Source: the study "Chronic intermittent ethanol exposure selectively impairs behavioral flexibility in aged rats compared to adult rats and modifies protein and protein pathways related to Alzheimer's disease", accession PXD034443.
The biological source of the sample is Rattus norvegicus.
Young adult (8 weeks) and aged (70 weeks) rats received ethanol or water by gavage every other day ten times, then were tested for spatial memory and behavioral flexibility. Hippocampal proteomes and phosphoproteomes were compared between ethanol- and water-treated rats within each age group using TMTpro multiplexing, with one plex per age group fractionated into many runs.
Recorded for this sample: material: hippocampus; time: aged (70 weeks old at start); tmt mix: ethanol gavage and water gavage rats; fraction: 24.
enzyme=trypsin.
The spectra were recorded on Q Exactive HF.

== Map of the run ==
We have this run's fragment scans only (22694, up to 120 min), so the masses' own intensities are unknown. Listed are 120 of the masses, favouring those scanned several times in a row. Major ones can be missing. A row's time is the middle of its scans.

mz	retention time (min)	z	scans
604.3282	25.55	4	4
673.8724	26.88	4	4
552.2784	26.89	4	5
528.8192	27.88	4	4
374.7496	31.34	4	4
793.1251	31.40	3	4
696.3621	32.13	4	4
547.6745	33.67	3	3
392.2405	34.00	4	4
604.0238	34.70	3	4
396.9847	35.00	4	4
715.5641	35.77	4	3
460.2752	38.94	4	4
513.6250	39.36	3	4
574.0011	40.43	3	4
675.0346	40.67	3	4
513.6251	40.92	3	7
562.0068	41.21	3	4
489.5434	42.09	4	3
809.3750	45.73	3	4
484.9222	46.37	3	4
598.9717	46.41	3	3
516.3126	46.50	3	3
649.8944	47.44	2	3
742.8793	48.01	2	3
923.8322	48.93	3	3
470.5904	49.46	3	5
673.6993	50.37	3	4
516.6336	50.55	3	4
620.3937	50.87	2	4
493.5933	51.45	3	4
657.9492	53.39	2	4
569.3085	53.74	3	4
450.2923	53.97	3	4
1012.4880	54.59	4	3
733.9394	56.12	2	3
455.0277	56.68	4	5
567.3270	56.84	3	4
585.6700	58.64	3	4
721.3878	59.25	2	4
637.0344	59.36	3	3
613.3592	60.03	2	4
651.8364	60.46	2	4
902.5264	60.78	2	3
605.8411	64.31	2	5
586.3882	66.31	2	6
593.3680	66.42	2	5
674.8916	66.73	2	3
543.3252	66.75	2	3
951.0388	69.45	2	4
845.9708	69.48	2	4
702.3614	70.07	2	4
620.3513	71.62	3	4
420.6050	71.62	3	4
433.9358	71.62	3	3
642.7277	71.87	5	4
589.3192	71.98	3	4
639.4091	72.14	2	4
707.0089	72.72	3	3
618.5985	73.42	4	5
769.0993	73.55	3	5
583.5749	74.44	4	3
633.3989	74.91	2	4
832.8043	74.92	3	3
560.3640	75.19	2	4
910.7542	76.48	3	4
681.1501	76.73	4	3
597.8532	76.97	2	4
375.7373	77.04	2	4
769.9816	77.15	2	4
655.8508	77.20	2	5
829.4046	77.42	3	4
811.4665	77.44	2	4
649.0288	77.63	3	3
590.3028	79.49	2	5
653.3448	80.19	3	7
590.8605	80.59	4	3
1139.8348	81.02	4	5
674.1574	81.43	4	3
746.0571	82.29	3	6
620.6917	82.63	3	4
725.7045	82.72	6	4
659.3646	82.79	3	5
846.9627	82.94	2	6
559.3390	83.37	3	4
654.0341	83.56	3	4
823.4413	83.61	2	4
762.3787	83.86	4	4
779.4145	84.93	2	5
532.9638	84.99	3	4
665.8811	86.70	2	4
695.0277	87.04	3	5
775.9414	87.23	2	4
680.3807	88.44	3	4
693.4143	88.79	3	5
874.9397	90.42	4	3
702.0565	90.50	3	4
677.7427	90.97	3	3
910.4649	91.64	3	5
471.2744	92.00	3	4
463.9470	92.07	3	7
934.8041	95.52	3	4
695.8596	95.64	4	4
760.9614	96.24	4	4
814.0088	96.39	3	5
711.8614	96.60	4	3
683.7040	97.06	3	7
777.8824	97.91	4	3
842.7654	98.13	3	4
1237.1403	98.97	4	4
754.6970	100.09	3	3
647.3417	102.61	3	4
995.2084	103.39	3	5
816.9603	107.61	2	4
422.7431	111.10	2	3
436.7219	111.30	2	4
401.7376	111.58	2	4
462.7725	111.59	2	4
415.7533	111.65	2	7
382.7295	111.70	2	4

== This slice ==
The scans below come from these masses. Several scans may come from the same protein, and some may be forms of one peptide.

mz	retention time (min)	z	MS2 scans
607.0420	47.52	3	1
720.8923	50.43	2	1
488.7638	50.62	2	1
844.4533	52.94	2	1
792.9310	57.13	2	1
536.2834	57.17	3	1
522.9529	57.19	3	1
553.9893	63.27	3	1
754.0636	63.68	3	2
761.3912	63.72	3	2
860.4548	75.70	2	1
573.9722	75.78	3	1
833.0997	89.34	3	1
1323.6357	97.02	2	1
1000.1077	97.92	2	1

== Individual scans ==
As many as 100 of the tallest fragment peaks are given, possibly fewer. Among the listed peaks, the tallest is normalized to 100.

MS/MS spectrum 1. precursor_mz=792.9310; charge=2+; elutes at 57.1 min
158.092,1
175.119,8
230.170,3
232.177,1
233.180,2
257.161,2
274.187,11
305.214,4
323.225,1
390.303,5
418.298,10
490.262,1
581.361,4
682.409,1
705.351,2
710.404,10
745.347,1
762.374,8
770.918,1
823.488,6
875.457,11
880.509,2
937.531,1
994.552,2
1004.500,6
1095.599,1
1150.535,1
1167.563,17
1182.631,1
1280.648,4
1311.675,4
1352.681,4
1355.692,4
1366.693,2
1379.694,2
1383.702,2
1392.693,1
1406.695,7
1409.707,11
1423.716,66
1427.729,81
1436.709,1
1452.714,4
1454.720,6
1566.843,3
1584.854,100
First choice: [+304.2071]-LYEIGGGTSEVR
Est. probability: 99%
Annotated peaks: [(175.119, "y1"), (274.187, "y2"), (490.262, "y4"), (705.351, "y7"), (762.374, "y8"), (875.457, "y9"), (1004.500, "y10"), (1167.563, "y11"), (418.298, "b1"), (581.361, "b2"), (710.404, "b3"), (823.488, "b4"), (880.509, "b5"), (937.531, "b6"), (994.552, "b7"), (1095.599, "b8"), (1182.631, "b9"), (1311.675, "b10"), (158.092, "y1-NH3"), (257.161, "y2-NH3"), (745.347, "y8-NH3"), (1150.535, "y11-NH3"), (390.303, "a1"), (682.409, "a3"), (1584.854, "p"), (305.214, "whole tag")]

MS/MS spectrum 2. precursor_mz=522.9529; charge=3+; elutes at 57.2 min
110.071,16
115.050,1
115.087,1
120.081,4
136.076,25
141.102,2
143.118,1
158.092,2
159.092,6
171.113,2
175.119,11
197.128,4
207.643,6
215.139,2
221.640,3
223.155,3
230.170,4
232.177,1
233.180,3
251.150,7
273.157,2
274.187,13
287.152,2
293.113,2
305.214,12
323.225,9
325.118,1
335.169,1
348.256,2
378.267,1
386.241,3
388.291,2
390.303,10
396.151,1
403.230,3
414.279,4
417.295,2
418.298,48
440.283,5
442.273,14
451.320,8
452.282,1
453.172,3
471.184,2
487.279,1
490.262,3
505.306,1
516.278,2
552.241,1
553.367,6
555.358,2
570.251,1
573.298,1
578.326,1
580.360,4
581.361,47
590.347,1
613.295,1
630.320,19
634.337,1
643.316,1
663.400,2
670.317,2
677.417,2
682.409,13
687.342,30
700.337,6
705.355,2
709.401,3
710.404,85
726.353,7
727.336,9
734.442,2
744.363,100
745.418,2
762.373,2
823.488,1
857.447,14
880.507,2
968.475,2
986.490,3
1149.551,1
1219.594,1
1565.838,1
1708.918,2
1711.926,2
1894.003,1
Relative to scan 1, the neutral mass is about 18.01 Da lighter. The peaks in common include scan 1's b1, b2, b3, b4, b5, y1, y2 and y4. Shifted by that mass: that scan's y7 to 687.342, y8 to 744.363, y9 to 857.447, y10 to 986.490, y11 to 1149.551.
First choice: [+304.2071]-LYEIGGGT[-18.0106]SEVR
Est. probability: 85%
Also possible: another sequence or form - 15%
Annotated peaks: [(175.119, "y1"), (274.187, "y2"), (403.230, "y3"), (490.262, "y4"), (573.298, "y5"), (287.152, "y5++"), (630.320, "y6"), (687.342, "y7"), (744.363, "y8"), (857.447, "y9"), (986.490, "y10"), (1149.551, "y11"), (418.298, "b1"), (581.361, "b2"), (710.404, "b3"), (823.488, "b4"), (880.507, "b5"), (158.092, "y1-NH3"), (613.295, "y6-NH3"), (670.317, "y7-NH3"), (335.169, "y7-H2O++"), (726.353, "y8-H2O"), (727.336, "y8-NH3"), (968.475, "y10-H2O"), (390.303, "a1"), (553.367, "a2"), (682.409, "a3"), (115.050, "int GG"), (143.118, "int IG-CO"), (171.113, "int IG"), (293.113, "int YE"), (136.076, "imm Y"), (305.214, "whole tag")]

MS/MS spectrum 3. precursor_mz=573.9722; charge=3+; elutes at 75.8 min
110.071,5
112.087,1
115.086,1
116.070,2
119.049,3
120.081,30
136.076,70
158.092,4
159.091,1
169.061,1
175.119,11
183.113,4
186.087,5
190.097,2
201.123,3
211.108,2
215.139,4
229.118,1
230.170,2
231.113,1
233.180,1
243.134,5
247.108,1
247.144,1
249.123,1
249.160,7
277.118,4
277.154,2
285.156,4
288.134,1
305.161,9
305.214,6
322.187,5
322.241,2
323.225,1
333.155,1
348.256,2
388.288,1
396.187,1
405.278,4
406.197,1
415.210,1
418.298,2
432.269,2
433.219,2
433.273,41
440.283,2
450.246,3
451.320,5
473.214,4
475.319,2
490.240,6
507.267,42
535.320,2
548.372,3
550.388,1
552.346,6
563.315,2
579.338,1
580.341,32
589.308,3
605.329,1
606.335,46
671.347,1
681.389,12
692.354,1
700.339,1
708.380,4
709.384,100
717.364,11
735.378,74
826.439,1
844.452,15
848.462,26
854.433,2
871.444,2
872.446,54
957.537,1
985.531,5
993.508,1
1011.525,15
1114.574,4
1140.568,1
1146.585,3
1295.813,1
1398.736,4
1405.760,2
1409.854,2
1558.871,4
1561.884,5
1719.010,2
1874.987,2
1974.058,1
First choice: [+304.2071]-QFEYIEVGQFR
Est. probability: 99%
Annotated peaks: [(175.119, "y1"), (322.187, "y2"), (450.246, "y3"), (507.267, "y4"), (606.335, "y5"), (735.378, "y6"), (848.462, "y7"), (1011.525, "y8"), (1140.568, "y9"), (433.273, "b1"), (580.341, "b2"), (709.384, "b3"), (872.446, "b4"), (985.531, "b5"), (1114.574, "b6"), (158.092, "y1-NH3"), (305.161, "y2-NH3"), (433.219, "y3-NH3"), (490.240, "y4-NH3"), (589.308, "y5-NH3"), (717.364, "y6-H2O"), (993.508, "y8-H2O"), (563.315, "b2-NH3"), (692.354, "b3-NH3"), (854.433, "b4-H2O"), (405.278, "a1"), (552.346, "a2"), (681.389, "a3"), (844.452, "a4"), (957.537, "a5"), (186.087, "int GQ"), (201.123, "int EV-CO"), (211.108, "int EV-H2O"), (215.139, "int IE-CO"), (229.118, "int EV"), (243.134, "int IE"), (249.123, "int FE-CO"), (249.160, "int YI-CO"), (277.118, "int FE"), (277.154, "int YI"), (285.156, "int VGQ"), (333.155, "int GQF"), (406.197, "int EYI"), (112.087, "imm R-NH3"), (120.081, "imm F"), (136.076, "imm Y"), (305.214, "whole tag")]

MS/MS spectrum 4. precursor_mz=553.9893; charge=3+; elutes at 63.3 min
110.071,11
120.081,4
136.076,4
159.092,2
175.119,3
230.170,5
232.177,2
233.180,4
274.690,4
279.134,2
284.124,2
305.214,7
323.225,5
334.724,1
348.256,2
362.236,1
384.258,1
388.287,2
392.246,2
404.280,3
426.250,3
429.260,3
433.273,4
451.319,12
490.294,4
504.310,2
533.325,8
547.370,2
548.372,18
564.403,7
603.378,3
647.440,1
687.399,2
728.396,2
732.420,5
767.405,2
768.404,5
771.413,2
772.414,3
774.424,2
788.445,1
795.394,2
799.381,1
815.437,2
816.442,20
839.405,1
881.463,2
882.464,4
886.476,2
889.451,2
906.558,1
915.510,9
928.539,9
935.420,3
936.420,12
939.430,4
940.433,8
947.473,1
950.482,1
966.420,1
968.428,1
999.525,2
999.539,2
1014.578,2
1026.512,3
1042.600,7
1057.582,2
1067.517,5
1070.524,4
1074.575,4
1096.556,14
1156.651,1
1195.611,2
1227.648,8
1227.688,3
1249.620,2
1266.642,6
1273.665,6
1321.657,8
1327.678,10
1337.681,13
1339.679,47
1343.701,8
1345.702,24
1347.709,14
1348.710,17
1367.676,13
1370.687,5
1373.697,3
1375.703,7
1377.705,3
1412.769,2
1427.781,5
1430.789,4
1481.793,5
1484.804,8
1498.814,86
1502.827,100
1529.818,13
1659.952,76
First choice: [+304.2071]-QAVEGLGDLK[+304.2071] with a sodium ion in place of a proton (+21.982 Da) (unlocalised)
Est. probability: 40%
Also possible: another sequence or form - 60%
Annotated peaks: [(451.319, "y1"), (564.403, "y2"), (928.539, "y6"), (1057.582, "y7"), (1156.651, "y8"), (1227.688, "y9"), (433.273, "b1"), (504.310, "b2"), (603.378, "b3"), (732.420, "b4"), (1096.556, "b8"), (772.414, "b5-NH3"), (1659.952, "p"), (305.214, "whole tag")]

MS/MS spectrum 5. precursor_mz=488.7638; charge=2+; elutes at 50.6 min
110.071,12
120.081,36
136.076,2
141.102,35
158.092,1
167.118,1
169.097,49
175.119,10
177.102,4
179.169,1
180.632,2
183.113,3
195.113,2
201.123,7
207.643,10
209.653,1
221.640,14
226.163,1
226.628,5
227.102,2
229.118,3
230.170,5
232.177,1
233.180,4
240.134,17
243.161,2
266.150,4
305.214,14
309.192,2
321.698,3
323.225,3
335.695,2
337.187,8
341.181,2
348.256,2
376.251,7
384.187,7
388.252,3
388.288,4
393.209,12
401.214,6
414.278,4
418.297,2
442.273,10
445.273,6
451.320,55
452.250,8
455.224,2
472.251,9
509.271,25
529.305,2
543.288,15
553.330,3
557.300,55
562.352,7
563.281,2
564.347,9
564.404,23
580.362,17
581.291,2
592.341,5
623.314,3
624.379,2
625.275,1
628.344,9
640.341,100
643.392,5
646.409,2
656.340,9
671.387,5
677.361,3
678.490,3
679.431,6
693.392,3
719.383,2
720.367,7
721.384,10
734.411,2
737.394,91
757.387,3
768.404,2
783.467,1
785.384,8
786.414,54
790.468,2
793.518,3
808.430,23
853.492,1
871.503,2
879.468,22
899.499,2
First choice: APAPAPAPER
Est. probability: 90%
Annotated peaks: [(175.119, "y1"), (401.214, "y3"), (472.251, "y4"), (640.341, "y6"), (737.394, "y7"), (808.430, "y8"), (169.097, "b2"), (240.134, "b3"), (337.187, "b4"), (158.092, "y1-NH3"), (384.187, "y3-NH3"), (455.224, "y4-NH3"), (623.314, "y6-NH3"), (719.383, "y7-H2O"), (720.367, "y7-NH3"), (141.102, "a2"), (309.192, "a4"), (266.150, "int PAP"), (563.281, "int PAPAPE")]

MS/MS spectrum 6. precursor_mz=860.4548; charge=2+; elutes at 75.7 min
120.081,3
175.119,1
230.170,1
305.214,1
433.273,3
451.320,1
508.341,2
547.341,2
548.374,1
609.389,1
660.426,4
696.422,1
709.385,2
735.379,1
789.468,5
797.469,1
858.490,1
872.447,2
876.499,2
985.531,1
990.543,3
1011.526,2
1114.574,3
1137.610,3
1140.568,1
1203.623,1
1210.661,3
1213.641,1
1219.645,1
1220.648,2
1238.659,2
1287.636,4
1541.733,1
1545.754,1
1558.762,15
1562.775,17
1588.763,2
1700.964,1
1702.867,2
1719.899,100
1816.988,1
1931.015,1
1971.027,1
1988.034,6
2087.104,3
The same neutral mass as scan 3, in a different charge state and at about the same time. Shared peaks include that scan's b3, b4, b5, b6, y1, y6, y8 and y9.
First choice: [+304.2071]-QFEYIEVGQFR
Est. probability: 90%
Annotated peaks: [(175.119, "y1"), (735.379, "y6"), (1011.526, "y8"), (1140.568, "y9"), (1287.636, "y10"), (433.273, "b1"), (709.385, "b3"), (872.447, "b4"), (985.531, "b5"), (1114.574, "b6"), (1213.641, "b7"), (1719.899, "p"), (120.081, "imm F"), (305.214, "whole tag")]

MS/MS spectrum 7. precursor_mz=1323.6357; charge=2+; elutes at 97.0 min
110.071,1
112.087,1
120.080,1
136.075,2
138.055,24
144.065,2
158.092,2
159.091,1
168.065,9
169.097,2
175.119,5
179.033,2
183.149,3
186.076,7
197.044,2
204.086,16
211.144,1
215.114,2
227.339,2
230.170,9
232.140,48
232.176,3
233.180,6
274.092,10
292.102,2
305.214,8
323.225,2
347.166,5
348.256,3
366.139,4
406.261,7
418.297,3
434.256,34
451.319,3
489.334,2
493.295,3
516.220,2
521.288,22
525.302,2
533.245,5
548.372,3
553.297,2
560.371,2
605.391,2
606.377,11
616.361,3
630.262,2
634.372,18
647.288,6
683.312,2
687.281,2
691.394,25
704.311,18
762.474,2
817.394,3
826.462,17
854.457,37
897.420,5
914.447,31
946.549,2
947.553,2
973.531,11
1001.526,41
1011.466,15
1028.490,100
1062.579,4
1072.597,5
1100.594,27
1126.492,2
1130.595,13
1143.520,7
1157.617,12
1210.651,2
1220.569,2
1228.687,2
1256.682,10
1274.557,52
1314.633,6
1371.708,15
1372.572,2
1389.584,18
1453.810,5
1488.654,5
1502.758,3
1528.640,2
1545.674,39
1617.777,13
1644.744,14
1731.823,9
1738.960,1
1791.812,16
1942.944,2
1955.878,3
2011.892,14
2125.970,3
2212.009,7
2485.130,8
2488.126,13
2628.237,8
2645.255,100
First choice: [+304.2071]-ESLGYFVGVDMDNPIGNWDGR with an M+1 precursor
Est. probability: 99%
Annotated peaks: [(175.119, "y1"), (232.140, "y2"), (347.166, "y3"), (533.245, "y4"), (647.288, "y5"), (704.311, "y6"), (817.394, "y7"), (914.447, "y8"), (1028.490, "y9"), (1143.520, "y10"), (1274.557, "y11"), (1389.584, "y12"), (1488.654, "y13"), (1545.674, "y14"), (1644.744, "y15"), (1791.812, "y16"), (2011.892, "y18"), (2212.009, "y20"), (434.256, "b1"), (521.288, "b2"), (634.372, "b3"), (691.394, "b4"), (854.457, "b5"), (1001.526, "b6"), (1100.594, "b7"), (1157.617, "b8"), (1256.682, "b9"), (1371.708, "b10"), (1502.758, "b11"), (1617.777, "b12"), (1731.823, "b13"), (158.092, "y1-NH3"), (215.114, "y2-NH3"), (516.220, "y4-NH3"), (630.262, "y5-NH3"), (687.281, "y6-NH3"), (897.420, "y8-NH3"), (1011.466, "y9-NH3"), (1126.492, "y10-NH3"), (1528.640, "y14-NH3"), (616.361, "b3-H2O"), (406.261, "a1"), (493.295, "a2"), (606.377, "a3"), (826.462, "a5"), (973.531, "a6"), (1072.597, "a7"), (1228.687, "a9"), (2645.255, "p"), (183.149, "int PI-CO"), (211.144, "int PI"), (683.312, "int PIGNWD"), (112.087, "imm R-NH3"), (120.080, "imm F"), (136.075, "imm Y"), (159.091, "imm W"), (305.214, "whole tag")]

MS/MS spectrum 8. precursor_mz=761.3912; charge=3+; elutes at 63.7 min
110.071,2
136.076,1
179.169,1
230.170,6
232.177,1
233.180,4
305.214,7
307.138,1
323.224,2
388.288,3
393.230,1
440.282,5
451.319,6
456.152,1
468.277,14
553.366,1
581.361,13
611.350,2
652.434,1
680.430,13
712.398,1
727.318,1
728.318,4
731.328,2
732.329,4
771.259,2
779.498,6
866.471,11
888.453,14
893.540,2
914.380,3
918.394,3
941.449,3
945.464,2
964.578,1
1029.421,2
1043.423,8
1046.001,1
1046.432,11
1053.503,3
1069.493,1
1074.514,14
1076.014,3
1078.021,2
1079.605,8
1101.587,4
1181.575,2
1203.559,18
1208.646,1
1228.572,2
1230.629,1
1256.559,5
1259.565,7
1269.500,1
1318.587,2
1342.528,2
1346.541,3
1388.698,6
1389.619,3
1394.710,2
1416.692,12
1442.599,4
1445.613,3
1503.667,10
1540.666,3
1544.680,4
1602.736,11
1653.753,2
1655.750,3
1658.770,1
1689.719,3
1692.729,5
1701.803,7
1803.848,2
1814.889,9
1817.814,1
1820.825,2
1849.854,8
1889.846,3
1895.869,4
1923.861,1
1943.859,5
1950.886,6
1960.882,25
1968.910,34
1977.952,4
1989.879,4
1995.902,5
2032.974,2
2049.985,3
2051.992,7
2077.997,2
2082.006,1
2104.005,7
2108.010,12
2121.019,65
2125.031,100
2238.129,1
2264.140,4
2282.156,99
First choice: [+304.2071]-YLVVNADEGEPGTC[+57.0215]K[+304.2071] and a sodium ion in place of a proton (+21.982 Da), position not fixed by the fragments
Est. probability: 90%
Annotated peaks: [(451.319, "y1"), (611.350, "y2"), (712.398, "y3"), (866.471, "y5"), (1074.514, "y7"), (1203.559, "y8"), (1318.587, "y9"), (1389.619, "y10"), (1503.667, "y11"), (1602.736, "y12"), (1701.803, "y13"), (1814.889, "y14"), (468.277, "b1"), (581.361, "b2"), (680.430, "b3"), (779.498, "b4"), (893.540, "b5"), (964.578, "b6"), (1079.605, "b7"), (1208.646, "b8"), (1416.692, "b10"), (440.282, "a1"), (553.366, "a2"), (652.434, "a3"), (1388.698, "a10"), (2282.156, "p"), (136.076, "imm Y"), (305.214, "whole tag")]

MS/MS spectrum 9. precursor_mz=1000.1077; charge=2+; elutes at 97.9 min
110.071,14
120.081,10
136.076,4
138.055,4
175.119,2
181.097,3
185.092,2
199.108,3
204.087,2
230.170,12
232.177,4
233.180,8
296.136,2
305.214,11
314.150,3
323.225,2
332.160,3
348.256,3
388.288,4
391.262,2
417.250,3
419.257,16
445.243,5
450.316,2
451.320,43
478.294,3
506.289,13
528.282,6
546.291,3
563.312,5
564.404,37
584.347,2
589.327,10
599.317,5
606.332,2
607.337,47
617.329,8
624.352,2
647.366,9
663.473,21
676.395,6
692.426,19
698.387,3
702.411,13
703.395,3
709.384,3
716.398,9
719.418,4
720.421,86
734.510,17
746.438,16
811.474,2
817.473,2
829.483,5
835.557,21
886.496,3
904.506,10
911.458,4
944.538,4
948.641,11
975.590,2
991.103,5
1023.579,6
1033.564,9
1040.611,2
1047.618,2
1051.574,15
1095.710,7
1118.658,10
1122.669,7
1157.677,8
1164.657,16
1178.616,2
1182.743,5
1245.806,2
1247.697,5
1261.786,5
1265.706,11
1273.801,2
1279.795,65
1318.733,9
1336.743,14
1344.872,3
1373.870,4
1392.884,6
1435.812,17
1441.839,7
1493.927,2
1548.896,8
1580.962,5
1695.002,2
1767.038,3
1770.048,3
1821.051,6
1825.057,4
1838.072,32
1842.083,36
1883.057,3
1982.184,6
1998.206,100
First choice: [+304.2071]-NSTLPSFLTAVLK[+304.2071]
Est. probability: 99%
Annotated peaks: [(451.320, "y1"), (564.404, "y2"), (663.473, "y3"), (734.510, "y4"), (835.557, "y5"), (948.641, "y6"), (1095.710, "y7"), (1182.743, "y8"), (1279.795, "y9"), (1392.884, "y10"), (1493.927, "y11"), (1580.962, "y12"), (419.257, "b1"), (506.289, "b2"), (607.337, "b3"), (720.421, "b4"), (817.473, "b5"), (904.506, "b6"), (1051.574, "b7"), (1164.657, "b8"), (1265.706, "b9"), (1336.743, "b10"), (1435.812, "b11"), (1548.896, "b12"), (1261.786, "y9-H2O"), (589.327, "b3-H2O"), (702.411, "b4-H2O"), (703.395, "b4-NH3"), (886.496, "b6-H2O"), (1033.564, "b7-H2O"), (1247.697, "b9-H2O"), (1318.733, "b10-H2O"), (391.262, "a1"), (478.294, "a2"), (692.426, "a4"), (1023.579, "a7"), (991.103, "p-H2O++"), (185.092, "int PS"), (314.150, "int PSF-H2O"), (332.160, "int PSF"), (445.243, "int LPSF"), (546.291, "int PSFLT"), (617.329, "int PSFLTA"), (120.081, "imm F"), (305.214, "whole tag")]

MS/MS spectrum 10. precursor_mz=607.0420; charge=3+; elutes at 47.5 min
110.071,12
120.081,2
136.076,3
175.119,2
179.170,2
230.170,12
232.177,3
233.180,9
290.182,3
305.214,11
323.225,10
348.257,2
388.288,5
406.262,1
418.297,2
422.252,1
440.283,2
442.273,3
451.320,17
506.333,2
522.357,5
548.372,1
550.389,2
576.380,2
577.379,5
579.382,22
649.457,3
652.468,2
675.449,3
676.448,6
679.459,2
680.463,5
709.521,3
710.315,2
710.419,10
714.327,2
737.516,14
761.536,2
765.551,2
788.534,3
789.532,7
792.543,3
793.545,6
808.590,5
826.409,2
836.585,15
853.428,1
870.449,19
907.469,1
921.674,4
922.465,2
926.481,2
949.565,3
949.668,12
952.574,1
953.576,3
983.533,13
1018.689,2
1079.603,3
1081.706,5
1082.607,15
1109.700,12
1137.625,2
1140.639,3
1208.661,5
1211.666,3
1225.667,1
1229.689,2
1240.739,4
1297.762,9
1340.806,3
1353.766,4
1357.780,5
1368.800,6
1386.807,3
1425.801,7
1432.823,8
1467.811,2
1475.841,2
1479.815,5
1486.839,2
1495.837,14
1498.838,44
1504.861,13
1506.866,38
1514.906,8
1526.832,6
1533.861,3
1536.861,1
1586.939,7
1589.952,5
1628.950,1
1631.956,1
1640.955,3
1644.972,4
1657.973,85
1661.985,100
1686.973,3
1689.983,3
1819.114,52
First choice: [+304.2071]-K[+304.2071]VIC[+57.0215]MGAK[+304.2071]
Est. probability: 99%
Annotated peaks: [(451.320, "y1"), (522.357, "y2"), (579.382, "y3"), (710.419, "y4"), (870.449, "y5"), (983.533, "y6"), (1082.607, "y7"), (737.516, "b1"), (836.585, "b2"), (949.668, "b3"), (1109.700, "b4"), (1240.739, "b5"), (1297.762, "b6"), (1368.800, "b7"), (853.428, "y5-NH3"), (709.521, "a1"), (808.590, "a2"), (921.674, "a3"), (1081.706, "a4"), (1340.806, "a7"), (1819.114, "p"), (305.214, "whole tag")]

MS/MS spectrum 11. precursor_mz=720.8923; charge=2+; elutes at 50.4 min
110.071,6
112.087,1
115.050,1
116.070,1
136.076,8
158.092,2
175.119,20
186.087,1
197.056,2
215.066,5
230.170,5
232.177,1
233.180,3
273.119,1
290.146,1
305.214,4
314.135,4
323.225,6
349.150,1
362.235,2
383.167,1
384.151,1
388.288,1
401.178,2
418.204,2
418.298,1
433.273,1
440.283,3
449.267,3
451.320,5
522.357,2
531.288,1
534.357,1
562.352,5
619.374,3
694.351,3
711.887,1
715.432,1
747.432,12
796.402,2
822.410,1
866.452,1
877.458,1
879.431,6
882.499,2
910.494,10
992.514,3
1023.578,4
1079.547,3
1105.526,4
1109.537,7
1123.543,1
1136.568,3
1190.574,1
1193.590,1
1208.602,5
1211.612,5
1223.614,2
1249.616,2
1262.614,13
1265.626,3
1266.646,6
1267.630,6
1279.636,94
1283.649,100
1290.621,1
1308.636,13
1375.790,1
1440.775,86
First choice: [+304.2071]-GSIGQYIQDR
Est. probability: 99%
Annotated peaks: [(175.119, "y1"), (290.146, "y2"), (418.204, "y3"), (531.288, "y4"), (694.351, "y5"), (822.410, "y6"), (879.431, "y7"), (992.514, "y8"), (1079.547, "y9"), (362.235, "b1"), (449.267, "b2"), (562.352, "b3"), (619.374, "b4"), (747.432, "b5"), (910.494, "b6"), (1023.578, "b7"), (158.092, "y1-NH3"), (273.119, "y2-NH3"), (401.178, "y3-NH3"), (534.357, "a3"), (882.499, "a6"), (711.887, "p-H2O++"), (1440.775, "p"), (349.150, "int GQY"), (112.087, "imm R-NH3"), (136.076, "imm Y"), (305.214, "whole tag")]

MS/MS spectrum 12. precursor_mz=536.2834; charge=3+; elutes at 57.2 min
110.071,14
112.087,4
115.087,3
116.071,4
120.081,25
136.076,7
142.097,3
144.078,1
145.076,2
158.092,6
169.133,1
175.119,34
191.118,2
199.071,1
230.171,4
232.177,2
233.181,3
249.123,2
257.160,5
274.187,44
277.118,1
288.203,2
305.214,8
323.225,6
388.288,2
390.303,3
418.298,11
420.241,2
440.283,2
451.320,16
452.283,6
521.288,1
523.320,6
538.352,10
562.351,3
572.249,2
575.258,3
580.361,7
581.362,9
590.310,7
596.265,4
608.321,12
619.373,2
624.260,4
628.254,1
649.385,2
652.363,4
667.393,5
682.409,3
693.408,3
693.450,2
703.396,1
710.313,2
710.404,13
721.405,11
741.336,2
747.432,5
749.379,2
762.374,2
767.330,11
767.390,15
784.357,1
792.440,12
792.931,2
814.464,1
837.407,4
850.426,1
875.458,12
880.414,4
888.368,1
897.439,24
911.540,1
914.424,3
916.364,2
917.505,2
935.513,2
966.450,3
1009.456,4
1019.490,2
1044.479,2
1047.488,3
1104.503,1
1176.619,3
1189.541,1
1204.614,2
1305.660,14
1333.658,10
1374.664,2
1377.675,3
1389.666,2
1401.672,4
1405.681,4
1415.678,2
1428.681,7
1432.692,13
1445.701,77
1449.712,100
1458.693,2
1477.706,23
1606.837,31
Against scan 1, the neutral mass is about 21.98 Da heavier. Recurring here: that scan's b1, b2, y1, y2, y8 and y9. Moved by the same mass: that scan's b9 to 1204.614, b10 to 1333.658, y11 to 1189.541.
First choice: [+304.2071]-LYEIGGGTSEVR + a sodium ion in place of a proton (+21.982 Da) (site open)
Est. probability: 90%
Annotated peaks: [(175.119, "y1"), (274.187, "y2"), (762.374, "y8"), (875.458, "y9"), (1189.541, "y11"), (418.298, "b1"), (581.362, "b2"), (1204.614, "b9"), (1333.658, "b10"), (158.092, "y1-NH3"), (257.160, "y2-NH3"), (1009.456, "y10-NH3"), (390.303, "a1"), (1176.619, "a9"), (1305.660, "a10"), (1606.837, "p"), (112.087, "imm R-NH3"), (136.076, "imm Y"), (305.214, "whole tag")]

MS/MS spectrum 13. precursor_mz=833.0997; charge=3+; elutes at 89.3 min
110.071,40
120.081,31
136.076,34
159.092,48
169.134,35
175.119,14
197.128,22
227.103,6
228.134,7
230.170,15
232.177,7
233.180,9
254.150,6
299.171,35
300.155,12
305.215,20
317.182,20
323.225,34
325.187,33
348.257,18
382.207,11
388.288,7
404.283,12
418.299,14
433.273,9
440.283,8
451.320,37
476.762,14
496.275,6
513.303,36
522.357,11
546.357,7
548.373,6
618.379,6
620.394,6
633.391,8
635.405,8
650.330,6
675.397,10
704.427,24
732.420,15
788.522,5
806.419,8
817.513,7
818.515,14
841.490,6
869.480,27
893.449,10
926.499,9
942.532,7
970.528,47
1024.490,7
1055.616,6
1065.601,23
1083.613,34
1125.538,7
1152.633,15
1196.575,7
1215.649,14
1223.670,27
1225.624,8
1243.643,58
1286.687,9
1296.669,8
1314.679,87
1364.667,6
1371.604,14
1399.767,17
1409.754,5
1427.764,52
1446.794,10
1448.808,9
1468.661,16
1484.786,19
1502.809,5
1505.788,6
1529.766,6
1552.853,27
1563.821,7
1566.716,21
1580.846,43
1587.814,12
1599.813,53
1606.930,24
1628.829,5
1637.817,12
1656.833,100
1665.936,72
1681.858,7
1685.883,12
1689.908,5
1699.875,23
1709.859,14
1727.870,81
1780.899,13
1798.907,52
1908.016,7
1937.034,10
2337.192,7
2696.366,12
First choice: [+304.2071]-QIEGHTIC[+57.0215]ALGDGAAWPVQGL
Est. probability: 99%
Annotated peaks: [(317.182, "y3"), (513.303, "y5"), (433.273, "b1"), (546.357, "b2"), (675.397, "b3"), (732.420, "b4"), (869.480, "b5"), (970.528, "b6"), (1083.613, "b7"), (1243.643, "b8"), (1314.679, "b9"), (1427.764, "b10"), (1484.786, "b11"), (1599.813, "b12"), (1656.833, "b13"), (1727.870, "b14"), (1798.907, "b15"), (299.171, "y3-H2O"), (300.155, "y3-NH3"), (496.275, "y5-NH3"), (1024.490, "y20-NH3++"), (476.762, "b6-H2O++"), (1065.601, "b7-H2O"), (1225.624, "b8-H2O"), (1296.669, "b9-H2O"), (1409.754, "b10-H2O"), (1709.859, "b14-H2O"), (1780.899, "b15-H2O"), (704.427, "a4"), (841.490, "a5"), (942.532, "a6"), (1055.616, "a7"), (1215.649, "a8"), (1286.687, "a9"), (1399.767, "a10"), (1628.829, "a13"), (1699.875, "a14"), (169.134, "int PV-CO"), (197.128, "int PV"), (228.134, "int VQ"), (325.187, "int PVQ"), (382.207, "int PVQG"), (110.071, "imm H"), (159.092, "imm W"), (305.215, "whole tag")]

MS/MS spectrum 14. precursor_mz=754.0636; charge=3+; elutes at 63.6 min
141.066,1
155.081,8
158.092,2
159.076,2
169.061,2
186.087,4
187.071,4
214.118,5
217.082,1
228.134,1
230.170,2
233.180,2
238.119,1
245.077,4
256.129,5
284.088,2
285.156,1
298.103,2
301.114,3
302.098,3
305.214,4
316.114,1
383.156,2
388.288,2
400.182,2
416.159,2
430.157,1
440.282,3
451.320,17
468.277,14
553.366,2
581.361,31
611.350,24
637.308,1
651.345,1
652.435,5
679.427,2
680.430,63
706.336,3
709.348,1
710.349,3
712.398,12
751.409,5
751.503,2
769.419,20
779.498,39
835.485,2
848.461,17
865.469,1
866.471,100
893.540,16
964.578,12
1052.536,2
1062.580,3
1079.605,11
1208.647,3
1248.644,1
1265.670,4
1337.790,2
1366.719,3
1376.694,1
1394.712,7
Compared with scan 8, this peptide measures about 21.98 Da lighter. Shared peaks include that scan's b5, b6, b7, b8, y1, y2, y3 and y5. Moved by the same mass: that scan's b10 to 1394.712, y7 to 1052.536.
First choice: [+304.2071]-YLVVNADEGEPGTC[+57.0215]K[+304.2071]
Est. probability: 99%
Annotated peaks: [(451.320, "y1"), (611.350, "y2"), (712.398, "y3"), (769.419, "y4"), (866.471, "y5"), (1052.536, "y7"), (468.277, "b1"), (581.361, "b2"), (680.430, "b3"), (779.498, "b4"), (893.540, "b5"), (964.578, "b6"), (1079.605, "b7"), (1208.647, "b8"), (1265.670, "b9"), (1394.712, "b10"), (751.409, "y4-H2O"), (848.461, "y5-H2O"), (1062.580, "b7-NH3"), (1248.644, "b9-NH3"), (1376.694, "b10-H2O"), (440.282, "a1"), (553.366, "a2"), (652.435, "a3"), (751.503, "a4"), (1366.719, "a10"), (141.066, "int GT-H2O"), (155.081, "int PG"), (158.092, "int NA-CO"), (159.076, "int GT"), (186.087, "int NA"), (187.071, "int AD"), (214.118, "int VN"), (217.082, "int DE-CO"), (238.119, "int PGT-H2O"), (245.077, "int DE"), (256.129, "int PGT"), (284.088, "int DEG-H2O"), (285.156, "int VNA"), (298.103, "int ADE-H2O"), (301.114, "int NAD"), (302.098, "int DEG"), (316.114, "int ADE"), (400.182, "int VNAD"), (416.159, "int PGTC[+57.0215]"), (430.157, "int NADE"), (305.214, "whole tag")]

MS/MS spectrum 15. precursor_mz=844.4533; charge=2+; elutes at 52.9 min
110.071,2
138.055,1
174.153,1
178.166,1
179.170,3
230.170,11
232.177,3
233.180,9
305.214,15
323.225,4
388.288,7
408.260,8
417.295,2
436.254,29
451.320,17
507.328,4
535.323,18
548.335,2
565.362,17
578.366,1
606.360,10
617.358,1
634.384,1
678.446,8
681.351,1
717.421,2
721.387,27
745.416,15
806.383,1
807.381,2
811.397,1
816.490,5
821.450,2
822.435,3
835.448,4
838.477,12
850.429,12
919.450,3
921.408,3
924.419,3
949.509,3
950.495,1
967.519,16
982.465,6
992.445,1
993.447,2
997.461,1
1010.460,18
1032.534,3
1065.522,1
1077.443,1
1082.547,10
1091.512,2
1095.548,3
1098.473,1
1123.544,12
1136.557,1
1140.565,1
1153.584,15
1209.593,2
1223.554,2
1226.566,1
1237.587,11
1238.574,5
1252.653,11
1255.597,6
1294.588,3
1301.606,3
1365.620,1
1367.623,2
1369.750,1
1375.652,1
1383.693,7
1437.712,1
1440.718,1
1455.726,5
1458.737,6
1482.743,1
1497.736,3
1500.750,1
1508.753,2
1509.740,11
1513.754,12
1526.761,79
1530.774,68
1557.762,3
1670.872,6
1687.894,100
First choice: [+304.2071]-MVADEC[+57.0215]LNK[+304.2071]
Est. probability: 99%
Annotated peaks: [(451.320, "y1"), (565.362, "y2"), (678.446, "y3"), (838.477, "y4"), (967.519, "y5"), (1082.547, "y6"), (1153.584, "y7"), (1252.653, "y8"), (436.254, "b1"), (535.323, "b2"), (606.360, "b3"), (721.387, "b4"), (850.429, "b5"), (1010.460, "b6"), (1123.544, "b7"), (1237.587, "b8"), (548.335, "y2-NH3"), (821.450, "y4-NH3"), (949.509, "y5-H2O"), (950.495, "y5-NH3"), (1065.522, "y6-NH3"), (1136.557, "y7-NH3"), (992.445, "b6-H2O"), (408.260, "a1"), (507.328, "a2"), (578.366, "a3"), (822.435, "a5"), (982.465, "a6"), (1095.548, "a7"), (1209.593, "a8"), (835.448, "p-H2O++"), (1687.894, "p"), (305.214, "whole tag")]

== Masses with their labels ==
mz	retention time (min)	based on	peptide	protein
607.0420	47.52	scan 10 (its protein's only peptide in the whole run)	[+304.2071]-K[+304.2071]VIC[+57.0215]MGAK[+304.2071]	Ggct (rests on one peptide)
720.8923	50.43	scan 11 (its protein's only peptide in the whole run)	[+304.2071]-GSIGQYIQDR	Cyld (rests on one peptide)
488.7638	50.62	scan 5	APAPAPAPER	Plekhb2
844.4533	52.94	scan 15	[+304.2071]-MVADEC[+57.0215]LNK[+304.2071]	Htt
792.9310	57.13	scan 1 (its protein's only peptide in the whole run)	[+304.2071]-LYEIGGGTSEVR	Ivd (rests on one peptide)
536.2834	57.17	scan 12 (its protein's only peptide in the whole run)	[+304.2071]-LYEIGGGTSEVR and a sodium ion in place of a proton (+21.982 Da), position not fixed by the fragments	Ivd (rests on one peptide)
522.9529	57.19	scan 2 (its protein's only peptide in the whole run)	[+304.2071]-LYEIGGGT[-18.0106]SEVR	Ivd (rests on one peptide)
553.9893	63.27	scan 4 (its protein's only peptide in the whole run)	[+304.2071]-QAVEGLGDLK[+304.2071] and a sodium ion in place of a proton (+21.982 Da), position not fixed by the fragments (only a guess)	Hars1, if the peptide is right (rests on one peptide)
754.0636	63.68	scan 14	[+304.2071]-YLVVNADEGEPGTC[+57.0215]K[+304.2071]	Ndufv1
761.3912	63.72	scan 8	[+304.2071]-YLVVNADEGEPGTC[+57.0215]K[+304.2071] with a sodium ion in place of a proton (+21.982 Da) (unlocalised)	Ndufv1
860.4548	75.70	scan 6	[+304.2071]-QFEYIEVGQFR	Htt
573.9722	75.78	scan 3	[+304.2071]-QFEYIEVGQFR	Htt
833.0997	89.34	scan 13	[+304.2071]-QIEGHTIC[+57.0215]ALGDGAAWPVQGL	Ndufv1
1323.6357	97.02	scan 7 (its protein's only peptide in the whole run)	[+304.2071]-ESLGYFVGVDMDNPIGNWDGR with an M+1 precursor	Cyld (rests on one peptide)
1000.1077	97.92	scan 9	[+304.2071]-NSTLPSFLTAVLK[+304.2071]	Htt

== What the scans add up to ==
- Scans 3, 6, 9 and 15: 3 peptides of Huntingtin (Htt, P51111). These scans cover residues 115-123, 1449-1459 and 2349-2361 of its 3110 residues.
- Scans 7 and 11: 2 peptides of Ubiquitin carboxyl-terminal hydrolase CYLD (Cyld, Q66H62). These scans cover residues 44-53 and 259-279 of its 953 residues.
- Scans 8, 13 and 14: 2 peptides of NADH dehydrogenase [ubiquinone] flavoprotein 1, mitochondrial (Ndufv1, A0A8I6ALF5). These scans cover residues 112-126 and 418-438 of its 464 residues.